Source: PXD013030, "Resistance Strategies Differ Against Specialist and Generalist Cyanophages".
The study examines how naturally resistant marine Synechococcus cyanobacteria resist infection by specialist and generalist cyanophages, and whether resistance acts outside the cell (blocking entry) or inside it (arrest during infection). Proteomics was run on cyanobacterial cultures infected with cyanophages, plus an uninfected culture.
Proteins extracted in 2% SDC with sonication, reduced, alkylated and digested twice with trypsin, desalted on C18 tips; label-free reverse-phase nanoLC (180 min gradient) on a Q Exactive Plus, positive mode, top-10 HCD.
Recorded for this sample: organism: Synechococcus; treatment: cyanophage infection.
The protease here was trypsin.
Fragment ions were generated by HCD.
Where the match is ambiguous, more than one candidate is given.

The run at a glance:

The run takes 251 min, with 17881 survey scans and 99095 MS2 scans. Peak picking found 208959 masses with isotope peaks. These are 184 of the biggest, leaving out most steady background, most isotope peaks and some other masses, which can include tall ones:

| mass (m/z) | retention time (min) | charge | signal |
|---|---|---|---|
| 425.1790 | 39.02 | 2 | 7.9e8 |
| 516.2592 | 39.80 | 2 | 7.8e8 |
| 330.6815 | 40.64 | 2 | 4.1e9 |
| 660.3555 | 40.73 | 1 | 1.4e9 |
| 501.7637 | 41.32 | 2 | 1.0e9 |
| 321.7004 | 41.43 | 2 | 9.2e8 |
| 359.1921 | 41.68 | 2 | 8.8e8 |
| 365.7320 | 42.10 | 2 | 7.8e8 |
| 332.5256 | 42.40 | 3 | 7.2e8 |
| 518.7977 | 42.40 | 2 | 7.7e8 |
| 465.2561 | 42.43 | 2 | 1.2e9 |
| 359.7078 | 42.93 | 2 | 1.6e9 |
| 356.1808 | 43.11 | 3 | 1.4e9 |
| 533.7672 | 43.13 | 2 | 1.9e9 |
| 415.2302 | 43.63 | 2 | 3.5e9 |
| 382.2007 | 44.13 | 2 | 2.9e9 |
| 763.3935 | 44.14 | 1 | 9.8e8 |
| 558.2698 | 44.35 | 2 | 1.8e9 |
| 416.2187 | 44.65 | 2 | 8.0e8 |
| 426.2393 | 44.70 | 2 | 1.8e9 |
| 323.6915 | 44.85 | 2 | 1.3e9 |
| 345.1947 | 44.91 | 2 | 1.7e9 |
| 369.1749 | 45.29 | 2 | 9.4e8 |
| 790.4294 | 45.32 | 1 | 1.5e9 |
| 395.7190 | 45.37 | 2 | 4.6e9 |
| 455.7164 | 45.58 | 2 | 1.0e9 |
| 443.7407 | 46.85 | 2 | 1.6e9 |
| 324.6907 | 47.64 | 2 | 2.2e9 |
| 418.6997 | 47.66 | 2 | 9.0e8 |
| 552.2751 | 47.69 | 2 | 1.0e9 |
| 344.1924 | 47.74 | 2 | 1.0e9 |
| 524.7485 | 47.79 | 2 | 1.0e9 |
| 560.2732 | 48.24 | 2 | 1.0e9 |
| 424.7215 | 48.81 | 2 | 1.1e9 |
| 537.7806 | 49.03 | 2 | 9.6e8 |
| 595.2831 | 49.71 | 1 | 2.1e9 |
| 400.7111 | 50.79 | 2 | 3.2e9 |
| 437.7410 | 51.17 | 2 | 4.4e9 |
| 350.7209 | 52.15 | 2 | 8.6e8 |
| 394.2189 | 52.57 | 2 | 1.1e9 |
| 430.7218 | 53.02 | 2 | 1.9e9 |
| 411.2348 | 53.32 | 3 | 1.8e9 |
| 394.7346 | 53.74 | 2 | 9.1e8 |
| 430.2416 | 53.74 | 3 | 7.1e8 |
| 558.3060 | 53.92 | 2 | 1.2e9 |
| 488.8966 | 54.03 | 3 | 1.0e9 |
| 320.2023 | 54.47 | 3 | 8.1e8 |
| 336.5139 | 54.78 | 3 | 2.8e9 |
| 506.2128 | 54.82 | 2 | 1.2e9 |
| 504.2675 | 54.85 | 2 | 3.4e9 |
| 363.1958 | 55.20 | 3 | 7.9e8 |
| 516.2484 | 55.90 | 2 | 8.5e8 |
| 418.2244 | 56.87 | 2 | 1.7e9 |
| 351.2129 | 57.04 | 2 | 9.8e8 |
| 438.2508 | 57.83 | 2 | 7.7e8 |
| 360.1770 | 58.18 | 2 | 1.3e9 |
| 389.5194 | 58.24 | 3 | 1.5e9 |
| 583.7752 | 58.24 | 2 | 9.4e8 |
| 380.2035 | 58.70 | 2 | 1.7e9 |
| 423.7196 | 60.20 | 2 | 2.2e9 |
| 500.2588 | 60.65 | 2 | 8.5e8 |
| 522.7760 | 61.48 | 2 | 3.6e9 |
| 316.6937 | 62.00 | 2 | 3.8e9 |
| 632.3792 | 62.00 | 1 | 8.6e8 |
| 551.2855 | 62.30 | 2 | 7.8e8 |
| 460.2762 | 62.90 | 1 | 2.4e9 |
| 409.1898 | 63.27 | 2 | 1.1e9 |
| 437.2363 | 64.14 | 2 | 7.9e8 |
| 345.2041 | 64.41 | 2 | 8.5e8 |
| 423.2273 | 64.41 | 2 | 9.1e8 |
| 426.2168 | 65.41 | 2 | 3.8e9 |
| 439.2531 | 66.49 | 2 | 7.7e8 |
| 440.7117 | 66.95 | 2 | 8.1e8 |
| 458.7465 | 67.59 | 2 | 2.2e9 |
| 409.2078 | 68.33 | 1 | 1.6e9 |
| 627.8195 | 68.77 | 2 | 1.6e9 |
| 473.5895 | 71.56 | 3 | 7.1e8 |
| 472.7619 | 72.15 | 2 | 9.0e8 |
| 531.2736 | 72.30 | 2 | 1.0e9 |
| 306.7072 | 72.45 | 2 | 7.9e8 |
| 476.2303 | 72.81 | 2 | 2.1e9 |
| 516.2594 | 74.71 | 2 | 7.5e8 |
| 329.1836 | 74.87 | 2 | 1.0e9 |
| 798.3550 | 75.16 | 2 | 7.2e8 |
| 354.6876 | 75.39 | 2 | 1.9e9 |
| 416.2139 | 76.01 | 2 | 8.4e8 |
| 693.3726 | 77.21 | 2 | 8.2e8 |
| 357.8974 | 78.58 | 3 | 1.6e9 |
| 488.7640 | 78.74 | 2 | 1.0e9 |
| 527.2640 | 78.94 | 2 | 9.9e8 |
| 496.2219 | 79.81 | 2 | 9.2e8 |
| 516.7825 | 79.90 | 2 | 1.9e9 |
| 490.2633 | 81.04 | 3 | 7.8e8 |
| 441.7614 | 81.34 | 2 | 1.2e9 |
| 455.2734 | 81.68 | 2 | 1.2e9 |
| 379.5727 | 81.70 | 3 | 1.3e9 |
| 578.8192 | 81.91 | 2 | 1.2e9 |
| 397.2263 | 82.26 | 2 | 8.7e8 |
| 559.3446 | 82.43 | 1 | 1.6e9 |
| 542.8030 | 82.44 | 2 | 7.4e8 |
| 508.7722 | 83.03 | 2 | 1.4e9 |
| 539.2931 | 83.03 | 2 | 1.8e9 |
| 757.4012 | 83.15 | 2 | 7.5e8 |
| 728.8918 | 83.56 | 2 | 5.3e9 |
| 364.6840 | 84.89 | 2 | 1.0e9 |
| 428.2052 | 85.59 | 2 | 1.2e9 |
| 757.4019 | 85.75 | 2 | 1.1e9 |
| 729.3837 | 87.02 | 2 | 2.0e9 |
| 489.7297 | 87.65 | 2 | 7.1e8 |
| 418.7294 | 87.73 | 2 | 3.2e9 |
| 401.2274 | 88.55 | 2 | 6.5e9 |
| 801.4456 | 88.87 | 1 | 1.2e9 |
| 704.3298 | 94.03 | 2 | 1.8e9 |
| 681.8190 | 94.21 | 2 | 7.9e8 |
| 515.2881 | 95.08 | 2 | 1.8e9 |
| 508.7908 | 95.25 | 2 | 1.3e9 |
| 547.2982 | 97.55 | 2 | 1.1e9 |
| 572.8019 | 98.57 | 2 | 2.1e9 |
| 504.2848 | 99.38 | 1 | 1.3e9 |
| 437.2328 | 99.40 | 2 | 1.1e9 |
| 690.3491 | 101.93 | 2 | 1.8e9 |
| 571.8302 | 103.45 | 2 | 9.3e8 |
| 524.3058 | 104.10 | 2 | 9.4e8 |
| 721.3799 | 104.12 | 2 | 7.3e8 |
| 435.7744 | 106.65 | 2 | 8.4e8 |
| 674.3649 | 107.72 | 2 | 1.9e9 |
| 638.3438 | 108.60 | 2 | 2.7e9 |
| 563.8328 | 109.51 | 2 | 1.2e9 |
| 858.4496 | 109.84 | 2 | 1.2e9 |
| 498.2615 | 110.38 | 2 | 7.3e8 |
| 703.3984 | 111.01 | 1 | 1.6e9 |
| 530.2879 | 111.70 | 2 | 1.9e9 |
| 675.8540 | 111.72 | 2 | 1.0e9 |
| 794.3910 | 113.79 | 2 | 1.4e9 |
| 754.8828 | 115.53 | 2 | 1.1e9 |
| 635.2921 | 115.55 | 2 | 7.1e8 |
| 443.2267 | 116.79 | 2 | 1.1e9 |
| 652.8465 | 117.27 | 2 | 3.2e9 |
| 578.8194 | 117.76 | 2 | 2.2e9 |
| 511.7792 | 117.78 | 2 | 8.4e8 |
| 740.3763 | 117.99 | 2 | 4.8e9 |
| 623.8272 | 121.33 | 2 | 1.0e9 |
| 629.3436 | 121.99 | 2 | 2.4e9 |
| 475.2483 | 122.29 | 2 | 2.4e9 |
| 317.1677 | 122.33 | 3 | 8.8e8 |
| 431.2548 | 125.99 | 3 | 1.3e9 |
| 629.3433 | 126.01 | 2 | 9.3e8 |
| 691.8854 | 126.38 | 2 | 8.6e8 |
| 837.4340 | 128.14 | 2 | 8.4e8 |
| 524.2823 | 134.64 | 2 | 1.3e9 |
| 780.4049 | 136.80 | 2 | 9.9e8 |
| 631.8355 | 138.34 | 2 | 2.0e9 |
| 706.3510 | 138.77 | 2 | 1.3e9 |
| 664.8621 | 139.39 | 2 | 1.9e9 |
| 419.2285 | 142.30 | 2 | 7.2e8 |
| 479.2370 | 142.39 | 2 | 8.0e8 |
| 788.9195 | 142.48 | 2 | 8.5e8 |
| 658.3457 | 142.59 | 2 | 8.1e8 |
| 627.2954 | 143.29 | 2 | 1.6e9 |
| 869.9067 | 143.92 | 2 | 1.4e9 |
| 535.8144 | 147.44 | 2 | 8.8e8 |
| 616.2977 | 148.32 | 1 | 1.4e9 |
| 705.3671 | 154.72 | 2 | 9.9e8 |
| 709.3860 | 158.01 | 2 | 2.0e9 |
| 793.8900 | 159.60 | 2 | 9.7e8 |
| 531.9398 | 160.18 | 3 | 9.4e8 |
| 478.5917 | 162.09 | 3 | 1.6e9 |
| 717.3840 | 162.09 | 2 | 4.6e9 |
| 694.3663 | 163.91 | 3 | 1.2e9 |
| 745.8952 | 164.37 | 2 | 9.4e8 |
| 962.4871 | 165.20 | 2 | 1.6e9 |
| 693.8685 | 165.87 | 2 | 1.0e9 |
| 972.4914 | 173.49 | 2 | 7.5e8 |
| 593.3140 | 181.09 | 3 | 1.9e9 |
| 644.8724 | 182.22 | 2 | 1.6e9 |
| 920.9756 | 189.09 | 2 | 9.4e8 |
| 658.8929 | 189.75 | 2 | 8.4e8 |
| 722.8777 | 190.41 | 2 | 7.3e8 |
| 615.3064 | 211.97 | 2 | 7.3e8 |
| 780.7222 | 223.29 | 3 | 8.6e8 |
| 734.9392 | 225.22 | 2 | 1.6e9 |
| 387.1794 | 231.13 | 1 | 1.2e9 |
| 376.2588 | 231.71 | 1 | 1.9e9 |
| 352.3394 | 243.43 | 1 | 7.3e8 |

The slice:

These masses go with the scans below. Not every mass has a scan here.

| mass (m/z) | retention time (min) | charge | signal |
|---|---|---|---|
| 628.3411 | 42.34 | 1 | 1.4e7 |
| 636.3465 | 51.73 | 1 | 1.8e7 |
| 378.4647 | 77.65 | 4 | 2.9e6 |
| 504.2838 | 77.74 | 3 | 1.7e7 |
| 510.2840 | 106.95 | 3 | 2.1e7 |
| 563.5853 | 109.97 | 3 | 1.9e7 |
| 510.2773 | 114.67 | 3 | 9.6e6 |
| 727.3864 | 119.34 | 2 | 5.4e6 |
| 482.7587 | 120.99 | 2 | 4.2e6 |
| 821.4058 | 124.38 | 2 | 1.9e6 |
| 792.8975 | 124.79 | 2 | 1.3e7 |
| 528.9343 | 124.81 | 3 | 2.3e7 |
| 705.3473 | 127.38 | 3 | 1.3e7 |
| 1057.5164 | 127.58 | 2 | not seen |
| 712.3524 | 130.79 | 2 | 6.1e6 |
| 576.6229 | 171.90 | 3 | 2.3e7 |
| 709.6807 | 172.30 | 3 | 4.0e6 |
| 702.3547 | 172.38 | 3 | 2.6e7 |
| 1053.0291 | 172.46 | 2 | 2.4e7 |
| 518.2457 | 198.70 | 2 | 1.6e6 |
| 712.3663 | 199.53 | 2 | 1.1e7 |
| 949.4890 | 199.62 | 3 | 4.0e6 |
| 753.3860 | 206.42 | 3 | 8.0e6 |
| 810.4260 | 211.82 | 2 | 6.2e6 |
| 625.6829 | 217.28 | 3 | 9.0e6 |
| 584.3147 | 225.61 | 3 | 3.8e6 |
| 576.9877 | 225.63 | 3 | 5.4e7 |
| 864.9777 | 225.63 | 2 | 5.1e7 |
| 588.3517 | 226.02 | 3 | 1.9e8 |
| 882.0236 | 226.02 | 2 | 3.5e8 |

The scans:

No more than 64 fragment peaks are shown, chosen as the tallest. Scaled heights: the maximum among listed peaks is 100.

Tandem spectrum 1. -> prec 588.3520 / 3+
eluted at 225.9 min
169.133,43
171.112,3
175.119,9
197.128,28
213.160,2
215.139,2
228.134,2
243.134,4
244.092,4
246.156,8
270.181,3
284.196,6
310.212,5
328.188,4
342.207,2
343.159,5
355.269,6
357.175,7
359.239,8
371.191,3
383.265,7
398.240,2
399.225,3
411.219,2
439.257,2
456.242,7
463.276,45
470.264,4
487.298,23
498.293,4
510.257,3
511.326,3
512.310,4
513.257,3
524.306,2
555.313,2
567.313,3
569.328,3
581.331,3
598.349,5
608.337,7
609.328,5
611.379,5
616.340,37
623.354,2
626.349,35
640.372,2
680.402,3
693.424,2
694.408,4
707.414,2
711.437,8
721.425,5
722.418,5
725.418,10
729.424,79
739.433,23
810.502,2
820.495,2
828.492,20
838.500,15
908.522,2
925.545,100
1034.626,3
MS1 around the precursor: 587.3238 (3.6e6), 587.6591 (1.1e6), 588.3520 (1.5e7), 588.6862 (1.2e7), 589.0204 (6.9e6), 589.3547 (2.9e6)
Interpreted peaks: y8+ (925.55); y6+ (729.42); y8++ (463.28); internal VP-CO (169.13); y5+ (616.34); b6+ (626.35); internal VP (197.13); y4+ (487.30); b7+ (739.43); y7+ (828.49); b8+ (838.50); y1+ (175.12); a7+ (711.44); y2+ (246.16); y3+ (359.24); b4+ (383.27); b6-H2O+ (608.34); internal LVQD (456.24); internal QDL (357.18); b3+ (284.20); a4+ (355.27); internal LVP (310.21); b7-H2O+ (721.43); b6-NH3+ (609.33); internal VQD (343.16); internal QD (244.09); internal LE (243.13); internal DLV (328.19); b5+ (511.33); internal GLV (270.18); internal LEQ (371.19); b10+ (1034.63); internal PVLEQ (567.31); b2+ (171.11); internal VQ (228.13); internal LE-CO (215.14); a8+ (810.50); b8-H2O+ (820.50); internal GLVQ (398.24); y8-NH3+ (908.52); internal PVLE (439.26); internal LV (213.16)
Best candidate: IGLVQDLVPVLEQIAR (99%)

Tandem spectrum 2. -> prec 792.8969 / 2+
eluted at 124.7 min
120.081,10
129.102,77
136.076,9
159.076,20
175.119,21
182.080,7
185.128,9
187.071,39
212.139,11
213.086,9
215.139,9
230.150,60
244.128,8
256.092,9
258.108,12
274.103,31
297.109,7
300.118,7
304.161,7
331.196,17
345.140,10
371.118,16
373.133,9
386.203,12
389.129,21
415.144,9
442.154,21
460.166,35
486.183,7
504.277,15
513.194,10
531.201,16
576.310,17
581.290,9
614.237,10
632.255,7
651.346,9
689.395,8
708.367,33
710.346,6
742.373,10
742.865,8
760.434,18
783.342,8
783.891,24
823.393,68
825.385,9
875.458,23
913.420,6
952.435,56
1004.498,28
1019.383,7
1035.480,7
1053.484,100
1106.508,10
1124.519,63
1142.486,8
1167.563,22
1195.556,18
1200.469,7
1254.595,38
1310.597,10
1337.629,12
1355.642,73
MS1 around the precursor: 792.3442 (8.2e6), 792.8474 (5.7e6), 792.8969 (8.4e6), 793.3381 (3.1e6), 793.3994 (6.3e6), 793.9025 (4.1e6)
Interpreted peaks: y12+ (1355.64); b2+ (230.15); y11+ (1254.60); y9+ (1004.50); p-H2O++ (783.89); y8+ (875.46); y10+ (1167.56); y1+ (175.12); y7+ (760.43); b3+ (331.20); y5+ (576.31); y12-H2O+ (1337.63); internal AINS (386.20); b2-H2O+ (212.14); b10-NH3+ (1106.51); y13++ (742.37); b5+ (581.29); imm Y (136.08); y6+ (689.40)
Best candidate: TKTSYEDAINSLSR (99%)

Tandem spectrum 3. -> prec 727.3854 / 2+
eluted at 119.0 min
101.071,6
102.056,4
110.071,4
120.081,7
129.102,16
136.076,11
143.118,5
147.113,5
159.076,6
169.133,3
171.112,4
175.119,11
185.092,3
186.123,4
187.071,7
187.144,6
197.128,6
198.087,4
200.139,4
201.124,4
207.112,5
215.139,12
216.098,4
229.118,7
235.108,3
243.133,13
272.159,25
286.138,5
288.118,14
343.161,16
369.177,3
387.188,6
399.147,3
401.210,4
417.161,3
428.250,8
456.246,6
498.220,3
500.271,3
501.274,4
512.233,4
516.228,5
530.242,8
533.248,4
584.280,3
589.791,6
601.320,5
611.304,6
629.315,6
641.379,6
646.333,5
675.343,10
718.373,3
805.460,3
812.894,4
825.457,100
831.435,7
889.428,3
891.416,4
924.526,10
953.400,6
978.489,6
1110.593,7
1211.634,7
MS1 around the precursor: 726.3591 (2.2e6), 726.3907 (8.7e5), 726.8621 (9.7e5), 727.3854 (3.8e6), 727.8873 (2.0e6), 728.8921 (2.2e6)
Interpreted peaks: y8+ (825.46); internal ETG (288.12); b2+ (243.13); a2+ (215.14); y1+ (175.12); y9+ (924.53); b5+ (530.24); y12+ (1211.63); y11+ (1110.59); b6-H2O+ (611.30); internal TGEV (387.19); b6+ (629.32); y6+ (641.38); a6+ (601.32); internal GEV (286.14); b5-H2O+ (512.23); imm E (102.06); b4+ (401.21); p-H2O++ (718.37); internal ETGE (417.16)
Best candidate: LETGEVPSPAAINR (99%)

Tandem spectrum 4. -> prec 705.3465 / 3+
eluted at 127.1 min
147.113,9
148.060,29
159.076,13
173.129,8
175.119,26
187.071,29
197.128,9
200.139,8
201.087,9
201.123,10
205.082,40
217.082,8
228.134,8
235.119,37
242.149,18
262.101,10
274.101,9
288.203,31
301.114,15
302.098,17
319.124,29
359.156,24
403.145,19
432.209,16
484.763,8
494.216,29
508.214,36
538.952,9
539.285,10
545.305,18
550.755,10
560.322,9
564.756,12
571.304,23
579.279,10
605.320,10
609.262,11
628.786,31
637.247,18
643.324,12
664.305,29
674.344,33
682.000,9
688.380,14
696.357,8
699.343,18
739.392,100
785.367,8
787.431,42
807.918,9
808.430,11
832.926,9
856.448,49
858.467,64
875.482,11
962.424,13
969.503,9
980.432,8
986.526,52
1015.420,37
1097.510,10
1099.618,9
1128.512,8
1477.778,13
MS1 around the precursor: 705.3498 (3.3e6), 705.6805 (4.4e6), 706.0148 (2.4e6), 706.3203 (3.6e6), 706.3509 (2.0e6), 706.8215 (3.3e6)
Interpreted peaks: y13++ (739.39); y7+ (858.47); y8+ (986.53); y15++ (856.45); y6+ (787.43); b10+ (1015.42); internal PH (235.12); b10++ (508.21); y5+ (674.34); y2+ (288.20); b12++ (628.79); b2+ (187.07); b13++ (664.31); y1+ (175.12); b4+ (403.15); p-H2O+++ (699.34); y4+ (545.31); internal IQ (242.15); b3+ (302.10); a2+ (159.08); y13+ (1477.78); y17+++ (643.32); b11++ (564.76); y9+ (1099.62); y8-NH3+ (969.50); a3+ (274.10); y14++ (807.92); y8-H2O++ (484.76); internal DT (217.08); b15++ (785.37); b11+ (1128.51)
Best candidate: ADDTPHPSGHIQALEQEIR (99%)

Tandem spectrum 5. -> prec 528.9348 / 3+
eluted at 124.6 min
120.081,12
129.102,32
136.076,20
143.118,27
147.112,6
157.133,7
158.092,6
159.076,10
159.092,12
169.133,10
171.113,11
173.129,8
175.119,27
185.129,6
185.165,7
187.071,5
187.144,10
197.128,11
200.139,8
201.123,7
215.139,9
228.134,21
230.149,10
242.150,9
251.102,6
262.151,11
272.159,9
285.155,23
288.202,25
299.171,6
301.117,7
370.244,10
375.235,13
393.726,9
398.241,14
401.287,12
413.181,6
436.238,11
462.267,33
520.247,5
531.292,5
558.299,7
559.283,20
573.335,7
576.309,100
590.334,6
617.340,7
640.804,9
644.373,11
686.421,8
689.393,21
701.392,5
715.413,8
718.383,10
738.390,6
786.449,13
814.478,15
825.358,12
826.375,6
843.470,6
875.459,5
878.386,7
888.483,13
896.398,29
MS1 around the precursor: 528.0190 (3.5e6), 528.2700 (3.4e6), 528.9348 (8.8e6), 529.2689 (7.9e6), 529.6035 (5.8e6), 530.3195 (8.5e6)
The same neutral mass as scan 2, at another charge and at about the same time. The peaks in common include that scan's b2+, y1+, y5+, y6+ and y8+.
Interpreted peaks: y5+ (576.31); y4+ (462.27); b8+ (896.40); y1+ (175.12); y6+ (689.39); y5-NH3+ (559.28); imm Y (136.08); y3+ (375.24); b7+ (825.36); y2+ (262.15); b2+ (230.15); b8-H2O+ (878.39); y5-H2O+ (558.30); b7++ (413.18); y1-NH3+ (158.09); internal AIN (299.17); y8+ (875.46)
Best candidate: TKTSYEDAINSLSR (99%)

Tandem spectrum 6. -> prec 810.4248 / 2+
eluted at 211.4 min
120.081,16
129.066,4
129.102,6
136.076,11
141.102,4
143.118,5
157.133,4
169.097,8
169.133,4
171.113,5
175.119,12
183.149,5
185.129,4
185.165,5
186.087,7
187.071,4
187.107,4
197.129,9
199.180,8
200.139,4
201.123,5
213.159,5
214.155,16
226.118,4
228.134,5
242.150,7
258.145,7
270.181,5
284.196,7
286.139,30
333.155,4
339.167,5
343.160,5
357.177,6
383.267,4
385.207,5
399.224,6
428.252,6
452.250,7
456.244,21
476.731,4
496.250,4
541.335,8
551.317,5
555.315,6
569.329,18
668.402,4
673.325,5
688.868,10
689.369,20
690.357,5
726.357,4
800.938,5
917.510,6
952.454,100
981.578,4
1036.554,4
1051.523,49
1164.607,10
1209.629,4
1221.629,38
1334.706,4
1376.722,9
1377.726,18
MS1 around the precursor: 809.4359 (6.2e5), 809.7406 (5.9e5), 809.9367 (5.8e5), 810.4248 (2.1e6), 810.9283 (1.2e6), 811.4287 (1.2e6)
Interpreted peaks: y8+ (952.45); y9+ (1051.52); y11+ (1221.63); b3+ (286.14); b5+ (456.24); b6+ (569.33); y1+ (175.12); imm Y (136.08); y10+ (1164.61); internal VP (197.13); internal VS-H2O (169.10); a6+ (541.34); a3+ (258.15); internal LGI (284.20); b4+ (399.22); a5+ (428.25); internal VL (213.16); internal LG-CO (143.12); internal DVLG (385.21); internal LG (171.11); internal VLG (270.18); b6-H2O+ (551.32); internal VL-CO (185.17); internal VP-CO (169.13); y6+ (726.36); y12+ (1334.71); y8++ (476.73); internal VS (187.11); internal VLGI (383.27); b2+ (187.07); y4+ (496.25); b7+ (668.40)
Best candidate: ADVLGIVPEMVSYAR (99%)

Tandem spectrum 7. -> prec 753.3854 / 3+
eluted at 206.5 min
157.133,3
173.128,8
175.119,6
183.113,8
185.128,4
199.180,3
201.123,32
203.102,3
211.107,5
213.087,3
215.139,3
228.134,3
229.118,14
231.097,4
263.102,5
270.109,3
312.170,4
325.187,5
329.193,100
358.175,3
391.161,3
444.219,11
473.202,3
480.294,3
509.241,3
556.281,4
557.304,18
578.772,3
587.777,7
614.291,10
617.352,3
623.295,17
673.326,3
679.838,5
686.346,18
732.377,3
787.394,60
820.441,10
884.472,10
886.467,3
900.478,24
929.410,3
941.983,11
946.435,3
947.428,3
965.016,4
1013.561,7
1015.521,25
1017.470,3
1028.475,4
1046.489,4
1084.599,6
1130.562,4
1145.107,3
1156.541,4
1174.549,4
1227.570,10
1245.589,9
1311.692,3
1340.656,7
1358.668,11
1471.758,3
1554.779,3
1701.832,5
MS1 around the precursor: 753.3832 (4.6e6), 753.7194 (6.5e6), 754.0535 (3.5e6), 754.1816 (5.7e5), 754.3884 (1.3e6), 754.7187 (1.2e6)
Interpreted peaks: y3+ (329.19); y7+ (787.39); a2+ (201.12); y18++ (1015.52); y8+ (900.48); y6+ (686.35); y5+ (557.30); b11++ (623.30); b2+ (229.12); y17++ (941.98); b12+ (1358.67); y4+ (444.22); y15++ (820.44); y16++ (884.47); b11-H2O+ (1227.57); b11-H2O++ (614.29); b11+ (1245.59); b10++ (587.78); b12-H2O+ (1340.66); y9+ (1013.56); y10+ (1084.60); y1+ (175.12); b12++ (679.84); internal FD (263.10); b15+ (1701.83); b2-H2O+ (211.11); internal TE (231.10); b10+ (1174.55); b10-H2O+ (1156.54); y3-NH3+ (312.17); b9+ (1046.49); internal AL (185.13); b9-H2O+ (1028.48); b3-H2O+ (358.18); b10-H2O++ (578.77); b8-H2O+ (929.41); b8+ (947.43); b14-H2O+ (1554.78); internal DP (213.09); internal AL-CO (157.13); internal IT (215.14); b13+ (1471.76); internal TE-CO (203.10); internal FDQ (391.16); internal VQ (228.13); internal DPG (270.11); b4-H2O+ (473.20)
Best candidate: EVFDQGDRVQALITELDPGR (99%)

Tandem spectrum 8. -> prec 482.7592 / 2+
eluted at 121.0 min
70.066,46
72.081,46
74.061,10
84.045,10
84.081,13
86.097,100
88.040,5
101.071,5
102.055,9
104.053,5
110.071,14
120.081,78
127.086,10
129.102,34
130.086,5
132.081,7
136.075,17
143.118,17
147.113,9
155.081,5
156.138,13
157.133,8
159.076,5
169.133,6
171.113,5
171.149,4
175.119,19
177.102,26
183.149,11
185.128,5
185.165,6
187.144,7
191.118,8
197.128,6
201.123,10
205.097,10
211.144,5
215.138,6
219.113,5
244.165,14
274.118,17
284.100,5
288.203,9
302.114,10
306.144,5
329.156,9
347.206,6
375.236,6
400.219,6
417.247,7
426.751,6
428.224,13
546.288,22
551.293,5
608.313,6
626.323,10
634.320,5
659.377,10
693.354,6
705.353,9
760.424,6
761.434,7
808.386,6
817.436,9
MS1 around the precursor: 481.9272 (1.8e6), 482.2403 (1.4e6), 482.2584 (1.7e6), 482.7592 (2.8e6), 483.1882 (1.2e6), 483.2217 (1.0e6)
Interpreted peaks: imm L/I (86.10); imm F (120.08); a2+ (177.10); y4+ (546.29); y1+ (175.12); y5+ (659.38); imm T (74.06); imm E-H2O (84.05); b2+ (205.10); y2+ (288.20); imm E (102.06); y7+ (817.44); y3+ (417.25); y6+ (760.42); y3-NH3+ (400.22); b3+ (306.14)
Best candidate: FGTIEELR (99%)

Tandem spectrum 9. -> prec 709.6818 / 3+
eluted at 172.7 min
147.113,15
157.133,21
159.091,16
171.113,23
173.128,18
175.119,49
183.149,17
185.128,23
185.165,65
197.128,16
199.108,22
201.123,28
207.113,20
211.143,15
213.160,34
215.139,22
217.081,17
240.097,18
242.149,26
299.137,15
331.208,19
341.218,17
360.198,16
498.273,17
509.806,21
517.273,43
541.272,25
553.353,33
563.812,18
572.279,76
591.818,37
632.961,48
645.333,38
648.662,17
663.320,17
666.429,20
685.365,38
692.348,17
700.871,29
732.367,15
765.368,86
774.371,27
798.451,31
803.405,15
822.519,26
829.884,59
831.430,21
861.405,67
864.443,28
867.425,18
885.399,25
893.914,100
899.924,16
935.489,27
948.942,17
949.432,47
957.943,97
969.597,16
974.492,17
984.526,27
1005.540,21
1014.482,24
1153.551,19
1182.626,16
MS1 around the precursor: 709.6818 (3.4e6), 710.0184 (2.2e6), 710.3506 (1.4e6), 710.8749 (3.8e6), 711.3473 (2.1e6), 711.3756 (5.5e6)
Interpreted peaks: y16++ (893.91); y17++ (957.94); y14++ (765.37); y8+ (861.41); a2+ (185.17); y15++ (829.88); y1+ (175.12); y17-NH3++ (949.43); y5+ (517.27); y6+ (645.33); b2+ (213.16); internal IS (201.12); y7+ (774.37); internal LQ (242.15); y16-NH3++ (885.40); y18++ (1014.48); y3+ (331.21); b10+ (1153.55); internal IS-CO (173.13); y12++ (663.32); b3+ (341.22); y17-H2O++ (948.94); internal SE (217.08); y9+ (974.49)
Best candidate: VLQQEGFISEISEQGEGVR, carrying a sodium ion in place of a proton (+21.982 Da) at an undetermined site (90%)

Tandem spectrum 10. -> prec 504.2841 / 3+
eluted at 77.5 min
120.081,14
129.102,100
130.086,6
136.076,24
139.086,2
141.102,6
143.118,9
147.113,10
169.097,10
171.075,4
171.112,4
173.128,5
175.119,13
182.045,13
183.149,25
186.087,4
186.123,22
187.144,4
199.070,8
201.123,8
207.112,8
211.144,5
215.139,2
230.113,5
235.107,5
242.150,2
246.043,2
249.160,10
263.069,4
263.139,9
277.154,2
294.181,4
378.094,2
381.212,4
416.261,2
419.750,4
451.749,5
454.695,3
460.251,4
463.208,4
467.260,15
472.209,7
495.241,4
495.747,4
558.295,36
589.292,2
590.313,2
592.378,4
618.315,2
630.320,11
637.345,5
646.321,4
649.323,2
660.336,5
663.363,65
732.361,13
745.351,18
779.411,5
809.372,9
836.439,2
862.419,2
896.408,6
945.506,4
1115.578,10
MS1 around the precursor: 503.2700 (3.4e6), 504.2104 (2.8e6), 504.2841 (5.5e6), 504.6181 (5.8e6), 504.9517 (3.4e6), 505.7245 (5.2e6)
Interpreted peaks: y1-H2O+ (129.10); y12++ (663.36); y10++ (558.30); b2+ (186.12); imm F (120.08); y1+ (147.11); b2-NH3+ (169.10); y10+ (1115.58); y1-NH3+ (130.09); y3+ (381.21); y2+ (294.18); y2-NH3+ (277.15); y5-H2O+ (589.29)
Best candidate: GKPIPRPGTPESFK (90%)

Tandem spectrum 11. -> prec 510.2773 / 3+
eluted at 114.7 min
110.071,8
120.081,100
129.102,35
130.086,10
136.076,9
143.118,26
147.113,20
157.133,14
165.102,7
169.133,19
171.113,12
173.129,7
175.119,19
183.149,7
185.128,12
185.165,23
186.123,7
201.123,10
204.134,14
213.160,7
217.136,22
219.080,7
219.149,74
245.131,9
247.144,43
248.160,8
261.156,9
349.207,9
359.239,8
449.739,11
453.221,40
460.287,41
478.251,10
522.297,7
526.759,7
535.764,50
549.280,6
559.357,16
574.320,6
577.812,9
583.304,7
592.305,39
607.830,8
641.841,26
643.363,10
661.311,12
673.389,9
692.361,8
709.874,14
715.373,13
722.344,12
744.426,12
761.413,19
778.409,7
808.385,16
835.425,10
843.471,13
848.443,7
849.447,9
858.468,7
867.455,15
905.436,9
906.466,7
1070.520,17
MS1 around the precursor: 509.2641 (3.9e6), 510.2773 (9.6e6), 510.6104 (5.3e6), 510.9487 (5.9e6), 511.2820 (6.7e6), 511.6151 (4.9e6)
Interpreted peaks: imm F (120.08); a2+ (219.15); y11++ (535.76); b2+ (247.14); y12++ (592.31); y1-H2O+ (129.10); y13++ (641.84); internal VI-CO (185.17); y1+ (147.11); y8+ (761.41); y11+ (1070.52); internal IA-CO (157.13); y14++ (715.37); internal IA (185.13); y9++ (449.74); y1-NH3+ (130.09); y10++ (478.25); y3+ (349.21); imm H (110.07); y2+ (248.16); y11-H2O++ (526.76); internal VI (213.16); y12-H2O++ (583.30); b5+ (574.32)
Best candidate: VFVIN(deam)GHGGNIATTK (99%)

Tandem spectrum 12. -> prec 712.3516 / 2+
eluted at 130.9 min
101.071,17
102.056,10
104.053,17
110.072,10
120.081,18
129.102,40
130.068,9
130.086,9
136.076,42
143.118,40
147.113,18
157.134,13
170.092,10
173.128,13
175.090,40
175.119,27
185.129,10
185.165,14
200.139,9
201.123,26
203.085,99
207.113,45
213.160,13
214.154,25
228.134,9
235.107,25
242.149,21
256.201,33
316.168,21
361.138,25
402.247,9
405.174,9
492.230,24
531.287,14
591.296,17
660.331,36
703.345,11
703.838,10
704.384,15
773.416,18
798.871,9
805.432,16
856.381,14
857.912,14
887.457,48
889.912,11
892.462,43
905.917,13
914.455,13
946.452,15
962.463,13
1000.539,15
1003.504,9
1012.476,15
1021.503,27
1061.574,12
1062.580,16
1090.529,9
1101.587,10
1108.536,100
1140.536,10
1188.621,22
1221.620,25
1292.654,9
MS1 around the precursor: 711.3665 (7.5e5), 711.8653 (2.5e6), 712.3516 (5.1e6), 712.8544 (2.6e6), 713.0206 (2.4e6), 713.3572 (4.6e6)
Interpreted peaks: y10+ (1108.54); b2+ (203.09); y8+ (892.46); y1-H2O+ (129.10); a2+ (175.09); y9+ (1021.50); y11+ (1221.62); y4+ (492.23); b3+ (316.17); y1+ (147.11); imm M (104.05); y5+ (591.30); y7+ (805.43); y6+ (704.38); p-H2O++ (703.35); imm E (102.06); p-NH3++ (703.84); y12+ (1292.65); y1-NH3+ (130.09); y10-H2O+ (1090.53)
Best candidate: MAISESTLVDTEK (99%)

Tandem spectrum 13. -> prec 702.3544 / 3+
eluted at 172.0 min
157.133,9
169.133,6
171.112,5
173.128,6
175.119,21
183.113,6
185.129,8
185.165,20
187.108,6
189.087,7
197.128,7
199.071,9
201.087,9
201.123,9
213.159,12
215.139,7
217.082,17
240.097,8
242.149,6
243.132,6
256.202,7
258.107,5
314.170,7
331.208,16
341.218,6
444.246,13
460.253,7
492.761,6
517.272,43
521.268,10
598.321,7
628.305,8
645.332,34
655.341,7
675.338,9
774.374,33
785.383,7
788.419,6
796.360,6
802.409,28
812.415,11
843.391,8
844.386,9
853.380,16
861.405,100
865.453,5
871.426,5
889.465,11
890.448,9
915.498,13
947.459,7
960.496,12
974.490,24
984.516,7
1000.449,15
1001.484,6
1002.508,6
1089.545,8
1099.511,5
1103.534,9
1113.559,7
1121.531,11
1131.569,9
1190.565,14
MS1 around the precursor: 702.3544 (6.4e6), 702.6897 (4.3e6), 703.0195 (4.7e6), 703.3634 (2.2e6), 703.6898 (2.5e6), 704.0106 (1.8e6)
Against scan 9, the neutral mass is about 21.98 Da lighter. The peaks in common include scan 9's b3+, y1+, y3+, y5+, y6+, y7+, y8+ and y9+. Moved by the same mass: scan 9's b10+ to 1131.57.
Interpreted peaks: y8+ (861.41); y5+ (517.27); y6+ (645.33); y7+ (774.37); b7+ (802.41); y9+ (974.49); y1+ (175.12); a2+ (185.17); internal SE (217.08); y3+ (331.21); y11+ (1190.57); b8+ (915.50); b2+ (213.16); internal IS (201.12); y8-NH3+ (844.39); b10+ (1131.57); y10+ (1103.53); internal SE-H2O (199.07); y8-H2O+ (843.39); internal QE-H2O (240.10); y6-NH3+ (628.31); b6+ (655.34); b5+ (598.32); b9-H2O+ (984.52); b10-H2O+ (1113.56); internal SE-CO (189.09); b7-NH3+ (785.38); y4+ (460.25); internal EI-CO (215.14); b3+ (341.22); internal LQ (242.15); internal IS-H2O (183.11); internal IS-CO (173.13); internal EI (243.13); internal QE (258.11)
Best candidate: VLQQEGFISEISEQGEGVR (99%)

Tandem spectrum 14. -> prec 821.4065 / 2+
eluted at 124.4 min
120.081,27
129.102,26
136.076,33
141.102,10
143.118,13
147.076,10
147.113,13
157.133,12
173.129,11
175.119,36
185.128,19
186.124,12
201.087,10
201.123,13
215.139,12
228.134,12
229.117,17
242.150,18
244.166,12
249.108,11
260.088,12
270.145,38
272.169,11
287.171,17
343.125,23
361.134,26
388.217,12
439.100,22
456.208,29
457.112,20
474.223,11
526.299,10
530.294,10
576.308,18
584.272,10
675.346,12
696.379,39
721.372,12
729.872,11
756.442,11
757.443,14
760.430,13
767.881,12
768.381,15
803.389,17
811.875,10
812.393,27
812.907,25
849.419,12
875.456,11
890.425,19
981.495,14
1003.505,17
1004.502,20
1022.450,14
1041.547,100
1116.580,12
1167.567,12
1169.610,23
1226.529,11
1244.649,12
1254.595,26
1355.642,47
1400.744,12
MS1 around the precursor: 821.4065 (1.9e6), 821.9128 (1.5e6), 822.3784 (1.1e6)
Against scan 5, the neutral mass is about 57.02 Da heavier. Recurring here: that scan's y1+, y5+ and y8+. Moved by the same mass: scan 5's b2+ to 287.17.
Interpreted peaks: y12+ (1355.64); b2-NH3+ (270.15); y1+ (175.12); imm Y (136.08); y11+ (1254.60); y9+ (1004.50); y5+ (576.31); b2+ (287.17); y7+ (760.43); y10+ (1167.57); b3+ (388.22); y8+ (875.46)
Best candidate: TK(cam)TSYEDAINSLSR (55%) / (cam)-TKTSYEDAINSLSR (20%)

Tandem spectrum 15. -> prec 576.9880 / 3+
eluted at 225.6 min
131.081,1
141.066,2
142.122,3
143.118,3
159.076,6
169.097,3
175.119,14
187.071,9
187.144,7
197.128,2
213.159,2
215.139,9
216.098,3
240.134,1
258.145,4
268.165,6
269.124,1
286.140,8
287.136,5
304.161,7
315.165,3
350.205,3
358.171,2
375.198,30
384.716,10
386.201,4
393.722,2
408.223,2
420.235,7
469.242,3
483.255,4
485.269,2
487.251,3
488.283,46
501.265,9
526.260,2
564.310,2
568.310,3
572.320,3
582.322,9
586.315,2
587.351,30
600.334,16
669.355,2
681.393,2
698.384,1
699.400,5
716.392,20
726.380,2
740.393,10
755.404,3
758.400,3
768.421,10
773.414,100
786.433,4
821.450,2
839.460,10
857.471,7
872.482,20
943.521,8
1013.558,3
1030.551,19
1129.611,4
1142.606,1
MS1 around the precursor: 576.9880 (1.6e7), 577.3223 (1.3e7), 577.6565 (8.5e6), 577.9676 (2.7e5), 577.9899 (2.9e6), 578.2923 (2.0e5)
Interpreted peaks: y7+ (773.41); y4+ (488.28); y3+ (375.20); y5+ (587.35); y8+ (872.48); y6+ (716.39); y10+ (1030.55); b6+ (600.33); y1+ (175.12); b8-H2O+ (768.42); b9-H2O+ (839.46); b5+ (501.27); internal GE (187.07); b2+ (215.14); b6-H2O+ (582.32); y9+ (943.52); internal VGE (286.14); b9+ (857.47); y2+ (304.16); a2+ (187.14); internal AS (159.08); b3-H2O+ (268.17); b7+ (699.40); y2-NH3+ (287.14); internal ASQV (386.20); y11+ (1129.61); b5-H2O+ (483.26); internal VSA (258.15); b8+ (786.43); internal SQV (315.17); y7-H2O+ (755.40); internal SQ (216.10); b11+ (1013.56); b7-H2O+ (681.39); b2-H2O+ (197.13); internal AS-H2O (141.07); internal VL (213.16); y3-NH3+ (358.17); internal AS-CO (131.08); b12+ (1142.61); internal VSA-H2O (240.13); y6-H2O+ (698.38)
Best candidate: LTASQVVSAVGEVLAER (99%)

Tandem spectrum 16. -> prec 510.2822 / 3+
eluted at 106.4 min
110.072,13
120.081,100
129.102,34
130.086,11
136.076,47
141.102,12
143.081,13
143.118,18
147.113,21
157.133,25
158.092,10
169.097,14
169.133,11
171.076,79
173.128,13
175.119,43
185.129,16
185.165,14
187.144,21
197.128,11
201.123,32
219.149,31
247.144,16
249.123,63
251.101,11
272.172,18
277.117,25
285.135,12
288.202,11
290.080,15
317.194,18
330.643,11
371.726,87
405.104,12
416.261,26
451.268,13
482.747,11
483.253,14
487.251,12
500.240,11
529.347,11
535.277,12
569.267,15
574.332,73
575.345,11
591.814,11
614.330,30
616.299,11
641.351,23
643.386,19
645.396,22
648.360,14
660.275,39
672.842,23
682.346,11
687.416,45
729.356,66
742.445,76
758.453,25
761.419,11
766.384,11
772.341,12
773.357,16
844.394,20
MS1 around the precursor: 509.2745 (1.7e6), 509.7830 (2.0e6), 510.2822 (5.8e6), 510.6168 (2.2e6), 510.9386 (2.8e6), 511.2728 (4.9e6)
Interpreted peaks: imm F (120.08); y1-H2O+ (129.10); a2+ (219.15); y13++ (641.35); y1+ (147.11); b2+ (247.14); imm H (110.07); y11++ (535.28); y1-NH3+ (130.09); y8+ (761.42); y12++ (591.81)
Best candidate: VFVINGHGGNIATTK via the M+1 peak (80%)

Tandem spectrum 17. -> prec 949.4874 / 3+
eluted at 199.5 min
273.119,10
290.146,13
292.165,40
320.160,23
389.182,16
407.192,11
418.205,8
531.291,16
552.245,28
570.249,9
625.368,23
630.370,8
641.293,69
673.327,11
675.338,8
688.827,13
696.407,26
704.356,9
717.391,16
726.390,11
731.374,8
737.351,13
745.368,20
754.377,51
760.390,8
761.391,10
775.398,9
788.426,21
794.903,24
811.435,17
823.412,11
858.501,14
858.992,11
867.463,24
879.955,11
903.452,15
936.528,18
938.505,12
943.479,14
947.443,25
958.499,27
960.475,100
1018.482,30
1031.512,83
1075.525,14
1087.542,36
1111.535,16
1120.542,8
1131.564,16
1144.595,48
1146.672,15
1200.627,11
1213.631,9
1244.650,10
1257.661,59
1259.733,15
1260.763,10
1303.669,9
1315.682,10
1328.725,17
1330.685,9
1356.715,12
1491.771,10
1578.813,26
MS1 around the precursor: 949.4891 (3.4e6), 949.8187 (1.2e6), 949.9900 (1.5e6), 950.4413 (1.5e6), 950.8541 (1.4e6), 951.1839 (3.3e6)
Interpreted peaks: y10+ (1087.54); y9+ (958.50); y7+ (696.41); b14++ (794.90); y6+ (625.37); b13++ (745.37); y8+ (811.44); p-NH3+++ (943.48); b19++ (1075.53); b12++ (688.83); y13+ (1356.72); y11+ (1200.63); b15++ (823.41); b16++ (879.96); b3+ (273.12); y22++ (1213.63); y24++ (1330.69)
Best candidate: ANSFDDDKVREVLVGIEFDAPQGPVK via the M+1 peak (90%)

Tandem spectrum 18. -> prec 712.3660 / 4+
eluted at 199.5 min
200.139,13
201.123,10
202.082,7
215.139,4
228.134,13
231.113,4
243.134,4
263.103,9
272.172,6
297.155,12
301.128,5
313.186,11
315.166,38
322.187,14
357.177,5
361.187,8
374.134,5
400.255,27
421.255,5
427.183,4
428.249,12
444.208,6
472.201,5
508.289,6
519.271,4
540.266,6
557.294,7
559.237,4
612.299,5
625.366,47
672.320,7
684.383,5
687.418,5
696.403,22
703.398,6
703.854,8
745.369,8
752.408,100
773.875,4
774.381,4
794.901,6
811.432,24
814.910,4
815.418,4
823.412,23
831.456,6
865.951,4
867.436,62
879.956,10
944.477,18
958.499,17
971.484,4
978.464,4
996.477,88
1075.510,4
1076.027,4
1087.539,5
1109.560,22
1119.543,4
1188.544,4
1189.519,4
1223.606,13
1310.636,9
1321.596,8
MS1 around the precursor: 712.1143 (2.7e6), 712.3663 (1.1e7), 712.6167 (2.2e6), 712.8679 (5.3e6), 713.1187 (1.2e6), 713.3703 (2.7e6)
Interpreted peaks: y6+ (625.37); y4+ (400.26); y8+ (811.43); b15++ (823.41); y7+ (696.40); b17++ (944.48); y9+ (958.50); b22++ (1223.61); internal APQ (297.16); y6++ (313.19); b16++ (879.96); b13++ (745.37); b14++ (794.90); y10+ (1087.54)
Best candidate: ANSFDDDKVREVLVGIEFDAPQGPVK via the M+1 peak (90%)

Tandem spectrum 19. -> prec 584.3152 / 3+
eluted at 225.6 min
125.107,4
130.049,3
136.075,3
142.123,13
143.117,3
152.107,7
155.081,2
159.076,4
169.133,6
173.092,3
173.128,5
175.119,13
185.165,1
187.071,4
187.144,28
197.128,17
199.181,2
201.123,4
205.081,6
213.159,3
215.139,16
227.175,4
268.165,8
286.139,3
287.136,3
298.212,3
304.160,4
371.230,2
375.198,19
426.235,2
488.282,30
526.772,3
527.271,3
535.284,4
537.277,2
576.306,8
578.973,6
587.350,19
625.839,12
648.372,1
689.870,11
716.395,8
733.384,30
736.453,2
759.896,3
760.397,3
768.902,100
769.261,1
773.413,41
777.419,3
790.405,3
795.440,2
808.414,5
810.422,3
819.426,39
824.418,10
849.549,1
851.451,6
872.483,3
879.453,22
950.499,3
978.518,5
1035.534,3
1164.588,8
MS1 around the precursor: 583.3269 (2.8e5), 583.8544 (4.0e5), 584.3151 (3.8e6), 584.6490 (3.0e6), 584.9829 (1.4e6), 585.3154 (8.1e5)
Interpreted peaks: -
Best candidate: none found

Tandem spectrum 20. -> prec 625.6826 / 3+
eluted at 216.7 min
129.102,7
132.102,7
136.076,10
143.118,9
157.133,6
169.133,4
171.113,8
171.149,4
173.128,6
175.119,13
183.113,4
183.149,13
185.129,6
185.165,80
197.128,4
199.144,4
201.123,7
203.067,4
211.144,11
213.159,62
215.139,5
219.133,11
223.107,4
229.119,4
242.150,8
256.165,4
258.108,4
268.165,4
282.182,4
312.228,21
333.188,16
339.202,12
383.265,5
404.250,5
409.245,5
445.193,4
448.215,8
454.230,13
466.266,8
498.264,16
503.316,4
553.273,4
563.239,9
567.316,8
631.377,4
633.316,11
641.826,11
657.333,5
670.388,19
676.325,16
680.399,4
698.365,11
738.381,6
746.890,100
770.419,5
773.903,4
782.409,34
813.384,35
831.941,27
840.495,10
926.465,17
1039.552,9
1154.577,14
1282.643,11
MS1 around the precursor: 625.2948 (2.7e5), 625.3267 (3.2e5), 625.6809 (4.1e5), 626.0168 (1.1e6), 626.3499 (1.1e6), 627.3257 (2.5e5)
Interpreted peaks: y13++ (746.89); a2+ (185.17); b2+ (213.16); y7+ (813.38); y14++ (782.41); y15++ (831.94); b3+ (312.23); y8+ (926.47); y6+ (676.33); y3+ (333.19); y10+ (1154.58); y1+ (175.12); internal PL-CO (183.15); internal PLQD (454.23); internal PLQ (339.20); y12++ (698.37); internal PL (211.14); y11++ (641.83); y11+ (1282.64); internal VA-CO (143.12); y5+ (563.24); y9+ (1039.55); y4+ (448.22); internal VA (171.11); internal LQ (242.15); internal PLQDL (567.32); internal DL-CO (201.12); y13-NH3++ (738.38); b4+ (383.27); internal VAP (268.17); internal DL (229.12); internal PLQDLL (680.40); internal DS (203.07); internal VV-CO (171.15); internal VV (199.14); internal APL (282.18); y14-NH3++ (773.90)
Best candidate: LVVAPLQDLLHLDDSAR (99%)

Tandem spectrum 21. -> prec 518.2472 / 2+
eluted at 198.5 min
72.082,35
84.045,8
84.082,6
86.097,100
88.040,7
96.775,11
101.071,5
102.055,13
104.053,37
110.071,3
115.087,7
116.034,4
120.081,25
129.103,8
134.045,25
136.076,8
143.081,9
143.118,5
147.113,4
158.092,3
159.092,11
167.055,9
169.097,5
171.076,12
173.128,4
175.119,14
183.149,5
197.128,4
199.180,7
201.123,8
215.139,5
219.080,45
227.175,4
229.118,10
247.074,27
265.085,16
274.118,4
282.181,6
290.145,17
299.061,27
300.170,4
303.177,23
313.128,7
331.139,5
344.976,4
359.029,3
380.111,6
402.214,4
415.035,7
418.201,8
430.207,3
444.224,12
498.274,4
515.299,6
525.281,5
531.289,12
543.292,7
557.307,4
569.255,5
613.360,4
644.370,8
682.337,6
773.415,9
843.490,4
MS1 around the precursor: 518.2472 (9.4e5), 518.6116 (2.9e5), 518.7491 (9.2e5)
Interpreted peaks: imm L/I (86.10); imm M (104.05); imm V (72.08); y2-H2O+ (247.07); y1+ (134.05); y2+ (265.09); internal GSWL (444.22); imm W (159.09); a2+ (129.10); b5+ (543.29); imm D (88.04); internal GSW-H2O (313.13); y3+ (380.11); a5+ (515.30); b5-H2O+ (525.28); internal GSW (331.14); y1-H2O+ (116.03); a4+ (402.21); b4+ (430.21)
Best candidate: VGSWLIDMD (98%)

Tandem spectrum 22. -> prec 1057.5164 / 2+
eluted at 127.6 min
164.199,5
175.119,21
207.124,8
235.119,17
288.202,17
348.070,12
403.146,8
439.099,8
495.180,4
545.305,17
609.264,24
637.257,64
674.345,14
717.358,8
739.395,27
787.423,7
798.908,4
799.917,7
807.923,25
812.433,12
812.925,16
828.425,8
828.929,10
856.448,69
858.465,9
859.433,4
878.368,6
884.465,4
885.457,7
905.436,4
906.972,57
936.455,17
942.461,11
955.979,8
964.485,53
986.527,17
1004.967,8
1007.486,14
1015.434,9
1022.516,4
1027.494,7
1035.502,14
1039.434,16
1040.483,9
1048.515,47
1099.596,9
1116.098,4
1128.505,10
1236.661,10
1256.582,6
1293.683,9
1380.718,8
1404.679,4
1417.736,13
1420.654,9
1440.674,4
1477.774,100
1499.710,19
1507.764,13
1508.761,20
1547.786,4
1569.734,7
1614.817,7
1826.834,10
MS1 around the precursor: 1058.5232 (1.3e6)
Same neutral mass as scan 4, at another charge and at about the same time. The peaks in common include that scan's y6+, y7+, y8+, y9+, y13+, y13++, y14++ and y15++.
Interpreted peaks: y13+ (1477.77); y15++ (856.45); b6+ (637.26); y16++ (906.97); y17++ (964.49); p-H2O++ (1048.52); y13++ (739.40); y14++ (807.92); a6+ (609.26); y1+ (175.12); y2+ (288.20); y8+ (986.53); y4+ (545.31); internal PH (235.12); y5+ (674.35); b17+ (1826.83); b11+ (1128.51); y10+ (1236.66); y9+ (1099.60); y7+ (858.47); y11+ (1293.68); b10+ (1015.43); y17-NH3++ (955.98); internal PH-CO (207.12); b4+ (403.15); y12+ (1380.72); y6+ (787.42); b15+ (1569.73); y14+ (1614.82); b9+ (878.37); b12+ (1256.58); y14-H2O++ (798.91); b14+ (1440.67)
Best candidate: ADDTPHPSGHIQALEQEIR (99%)

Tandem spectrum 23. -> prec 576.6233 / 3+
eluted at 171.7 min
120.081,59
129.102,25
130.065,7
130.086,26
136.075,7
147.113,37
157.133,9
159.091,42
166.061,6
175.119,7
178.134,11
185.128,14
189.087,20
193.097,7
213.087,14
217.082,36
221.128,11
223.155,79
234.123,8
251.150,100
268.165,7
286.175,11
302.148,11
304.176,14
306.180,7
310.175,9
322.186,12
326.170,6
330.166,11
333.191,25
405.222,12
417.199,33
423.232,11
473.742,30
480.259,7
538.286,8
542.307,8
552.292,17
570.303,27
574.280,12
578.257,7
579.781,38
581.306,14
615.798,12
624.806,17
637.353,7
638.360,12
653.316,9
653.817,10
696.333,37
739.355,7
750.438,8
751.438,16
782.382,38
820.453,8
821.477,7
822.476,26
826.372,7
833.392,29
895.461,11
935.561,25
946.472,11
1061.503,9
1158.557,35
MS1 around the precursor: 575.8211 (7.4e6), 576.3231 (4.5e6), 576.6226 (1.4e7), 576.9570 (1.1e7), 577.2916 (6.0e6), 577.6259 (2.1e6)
Interpreted peaks: b2+ (251.15); a2+ (223.16); imm F (120.08); imm W (159.09); y9++ (579.78); b7+ (782.38); y1+ (147.11); y5+ (696.33); internal DT (217.08); y9+ (1158.56); y6++ (417.20); y7++ (473.74); y6+ (833.39); b5+ (570.30); y1-NH3+ (130.09); y1-H2O+ (129.10); y2+ (333.19); internal DT-CO (189.09); b5-H2O+ (552.29); b11++ (624.81); y4+ (581.31); b3-H2O+ (304.18); internal LA (185.13); internal PD (213.09); b10++ (574.28); b11-H2O++ (615.80); b3+ (322.19); b4-H2O+ (405.22); internal LAT (286.18); y7+ (946.47); b8+ (895.46); b4+ (423.23); y10++ isotope (653.82); y8+ (1061.50); y10++ (653.32); internal LA-CO (157.13); a5+ (542.31); internal PDLHD (578.26); internal LAT-H2O (268.17); y3+ (480.26); y12++ (739.36); internal PDL (326.17)
Best candidate: HLATFPDLHDTFWK (99%)

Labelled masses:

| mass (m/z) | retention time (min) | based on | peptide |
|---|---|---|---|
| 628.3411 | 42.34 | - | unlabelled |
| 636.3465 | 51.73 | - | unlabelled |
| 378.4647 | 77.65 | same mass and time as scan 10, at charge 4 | GKPIPRPGTPESFK |
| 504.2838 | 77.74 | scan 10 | GKPIPRPGTPESFK |
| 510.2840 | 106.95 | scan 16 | VFVINGHGGNIATTK via the M+1 peak (uncertain) |
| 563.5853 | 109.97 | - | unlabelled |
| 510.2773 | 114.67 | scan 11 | VFVIN(deam)GHGGNIATTK |
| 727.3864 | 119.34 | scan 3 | LETGEVPSPAAINR |
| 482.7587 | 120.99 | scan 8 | FGTIEELR |
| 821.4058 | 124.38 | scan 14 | TK(cam)TSYEDAINSLSR (uncertain) |
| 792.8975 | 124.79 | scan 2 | TKTSYEDAINSLSR |
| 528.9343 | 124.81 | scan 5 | TKTSYEDAINSLSR |
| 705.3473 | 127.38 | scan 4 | ADDTPHPSGHIQALEQEIR |
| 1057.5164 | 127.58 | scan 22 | ADDTPHPSGHIQALEQEIR |
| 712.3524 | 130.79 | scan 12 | MAISESTLVDTEK |
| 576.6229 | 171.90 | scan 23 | HLATFPDLHDTFWK |
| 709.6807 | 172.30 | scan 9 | VLQQEGFISEISEQGEGVR plus a sodium ion in place of a proton (+21.982 Da), site not determined |
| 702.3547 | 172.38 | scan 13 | VLQQEGFISEISEQGEGVR |
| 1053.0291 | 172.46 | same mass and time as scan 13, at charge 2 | VLQQEGFISEISEQGEGVR |
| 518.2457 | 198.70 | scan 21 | VGSWLIDMD |
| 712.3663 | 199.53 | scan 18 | ANSFDDDKVREVLVGIEFDAPQGPVK via the M+1 peak |
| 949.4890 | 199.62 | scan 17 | ANSFDDDKVREVLVGIEFDAPQGPVK via the M+1 peak |
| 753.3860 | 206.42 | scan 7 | EVFDQGDRVQALITELDPGR |
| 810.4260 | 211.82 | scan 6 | ADVLGIVPEMVSYAR |
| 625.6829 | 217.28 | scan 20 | LVVAPLQDLLHLDDSAR |
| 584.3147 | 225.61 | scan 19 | unlabelled |
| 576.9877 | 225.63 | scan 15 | LTASQVVSAVGEVLAER |
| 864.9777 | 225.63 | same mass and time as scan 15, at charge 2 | LTASQVVSAVGEVLAER |
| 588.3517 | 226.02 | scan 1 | IGLVQDLVPVLEQIAR |
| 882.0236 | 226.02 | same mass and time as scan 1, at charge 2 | IGLVQDLVPVLEQIAR |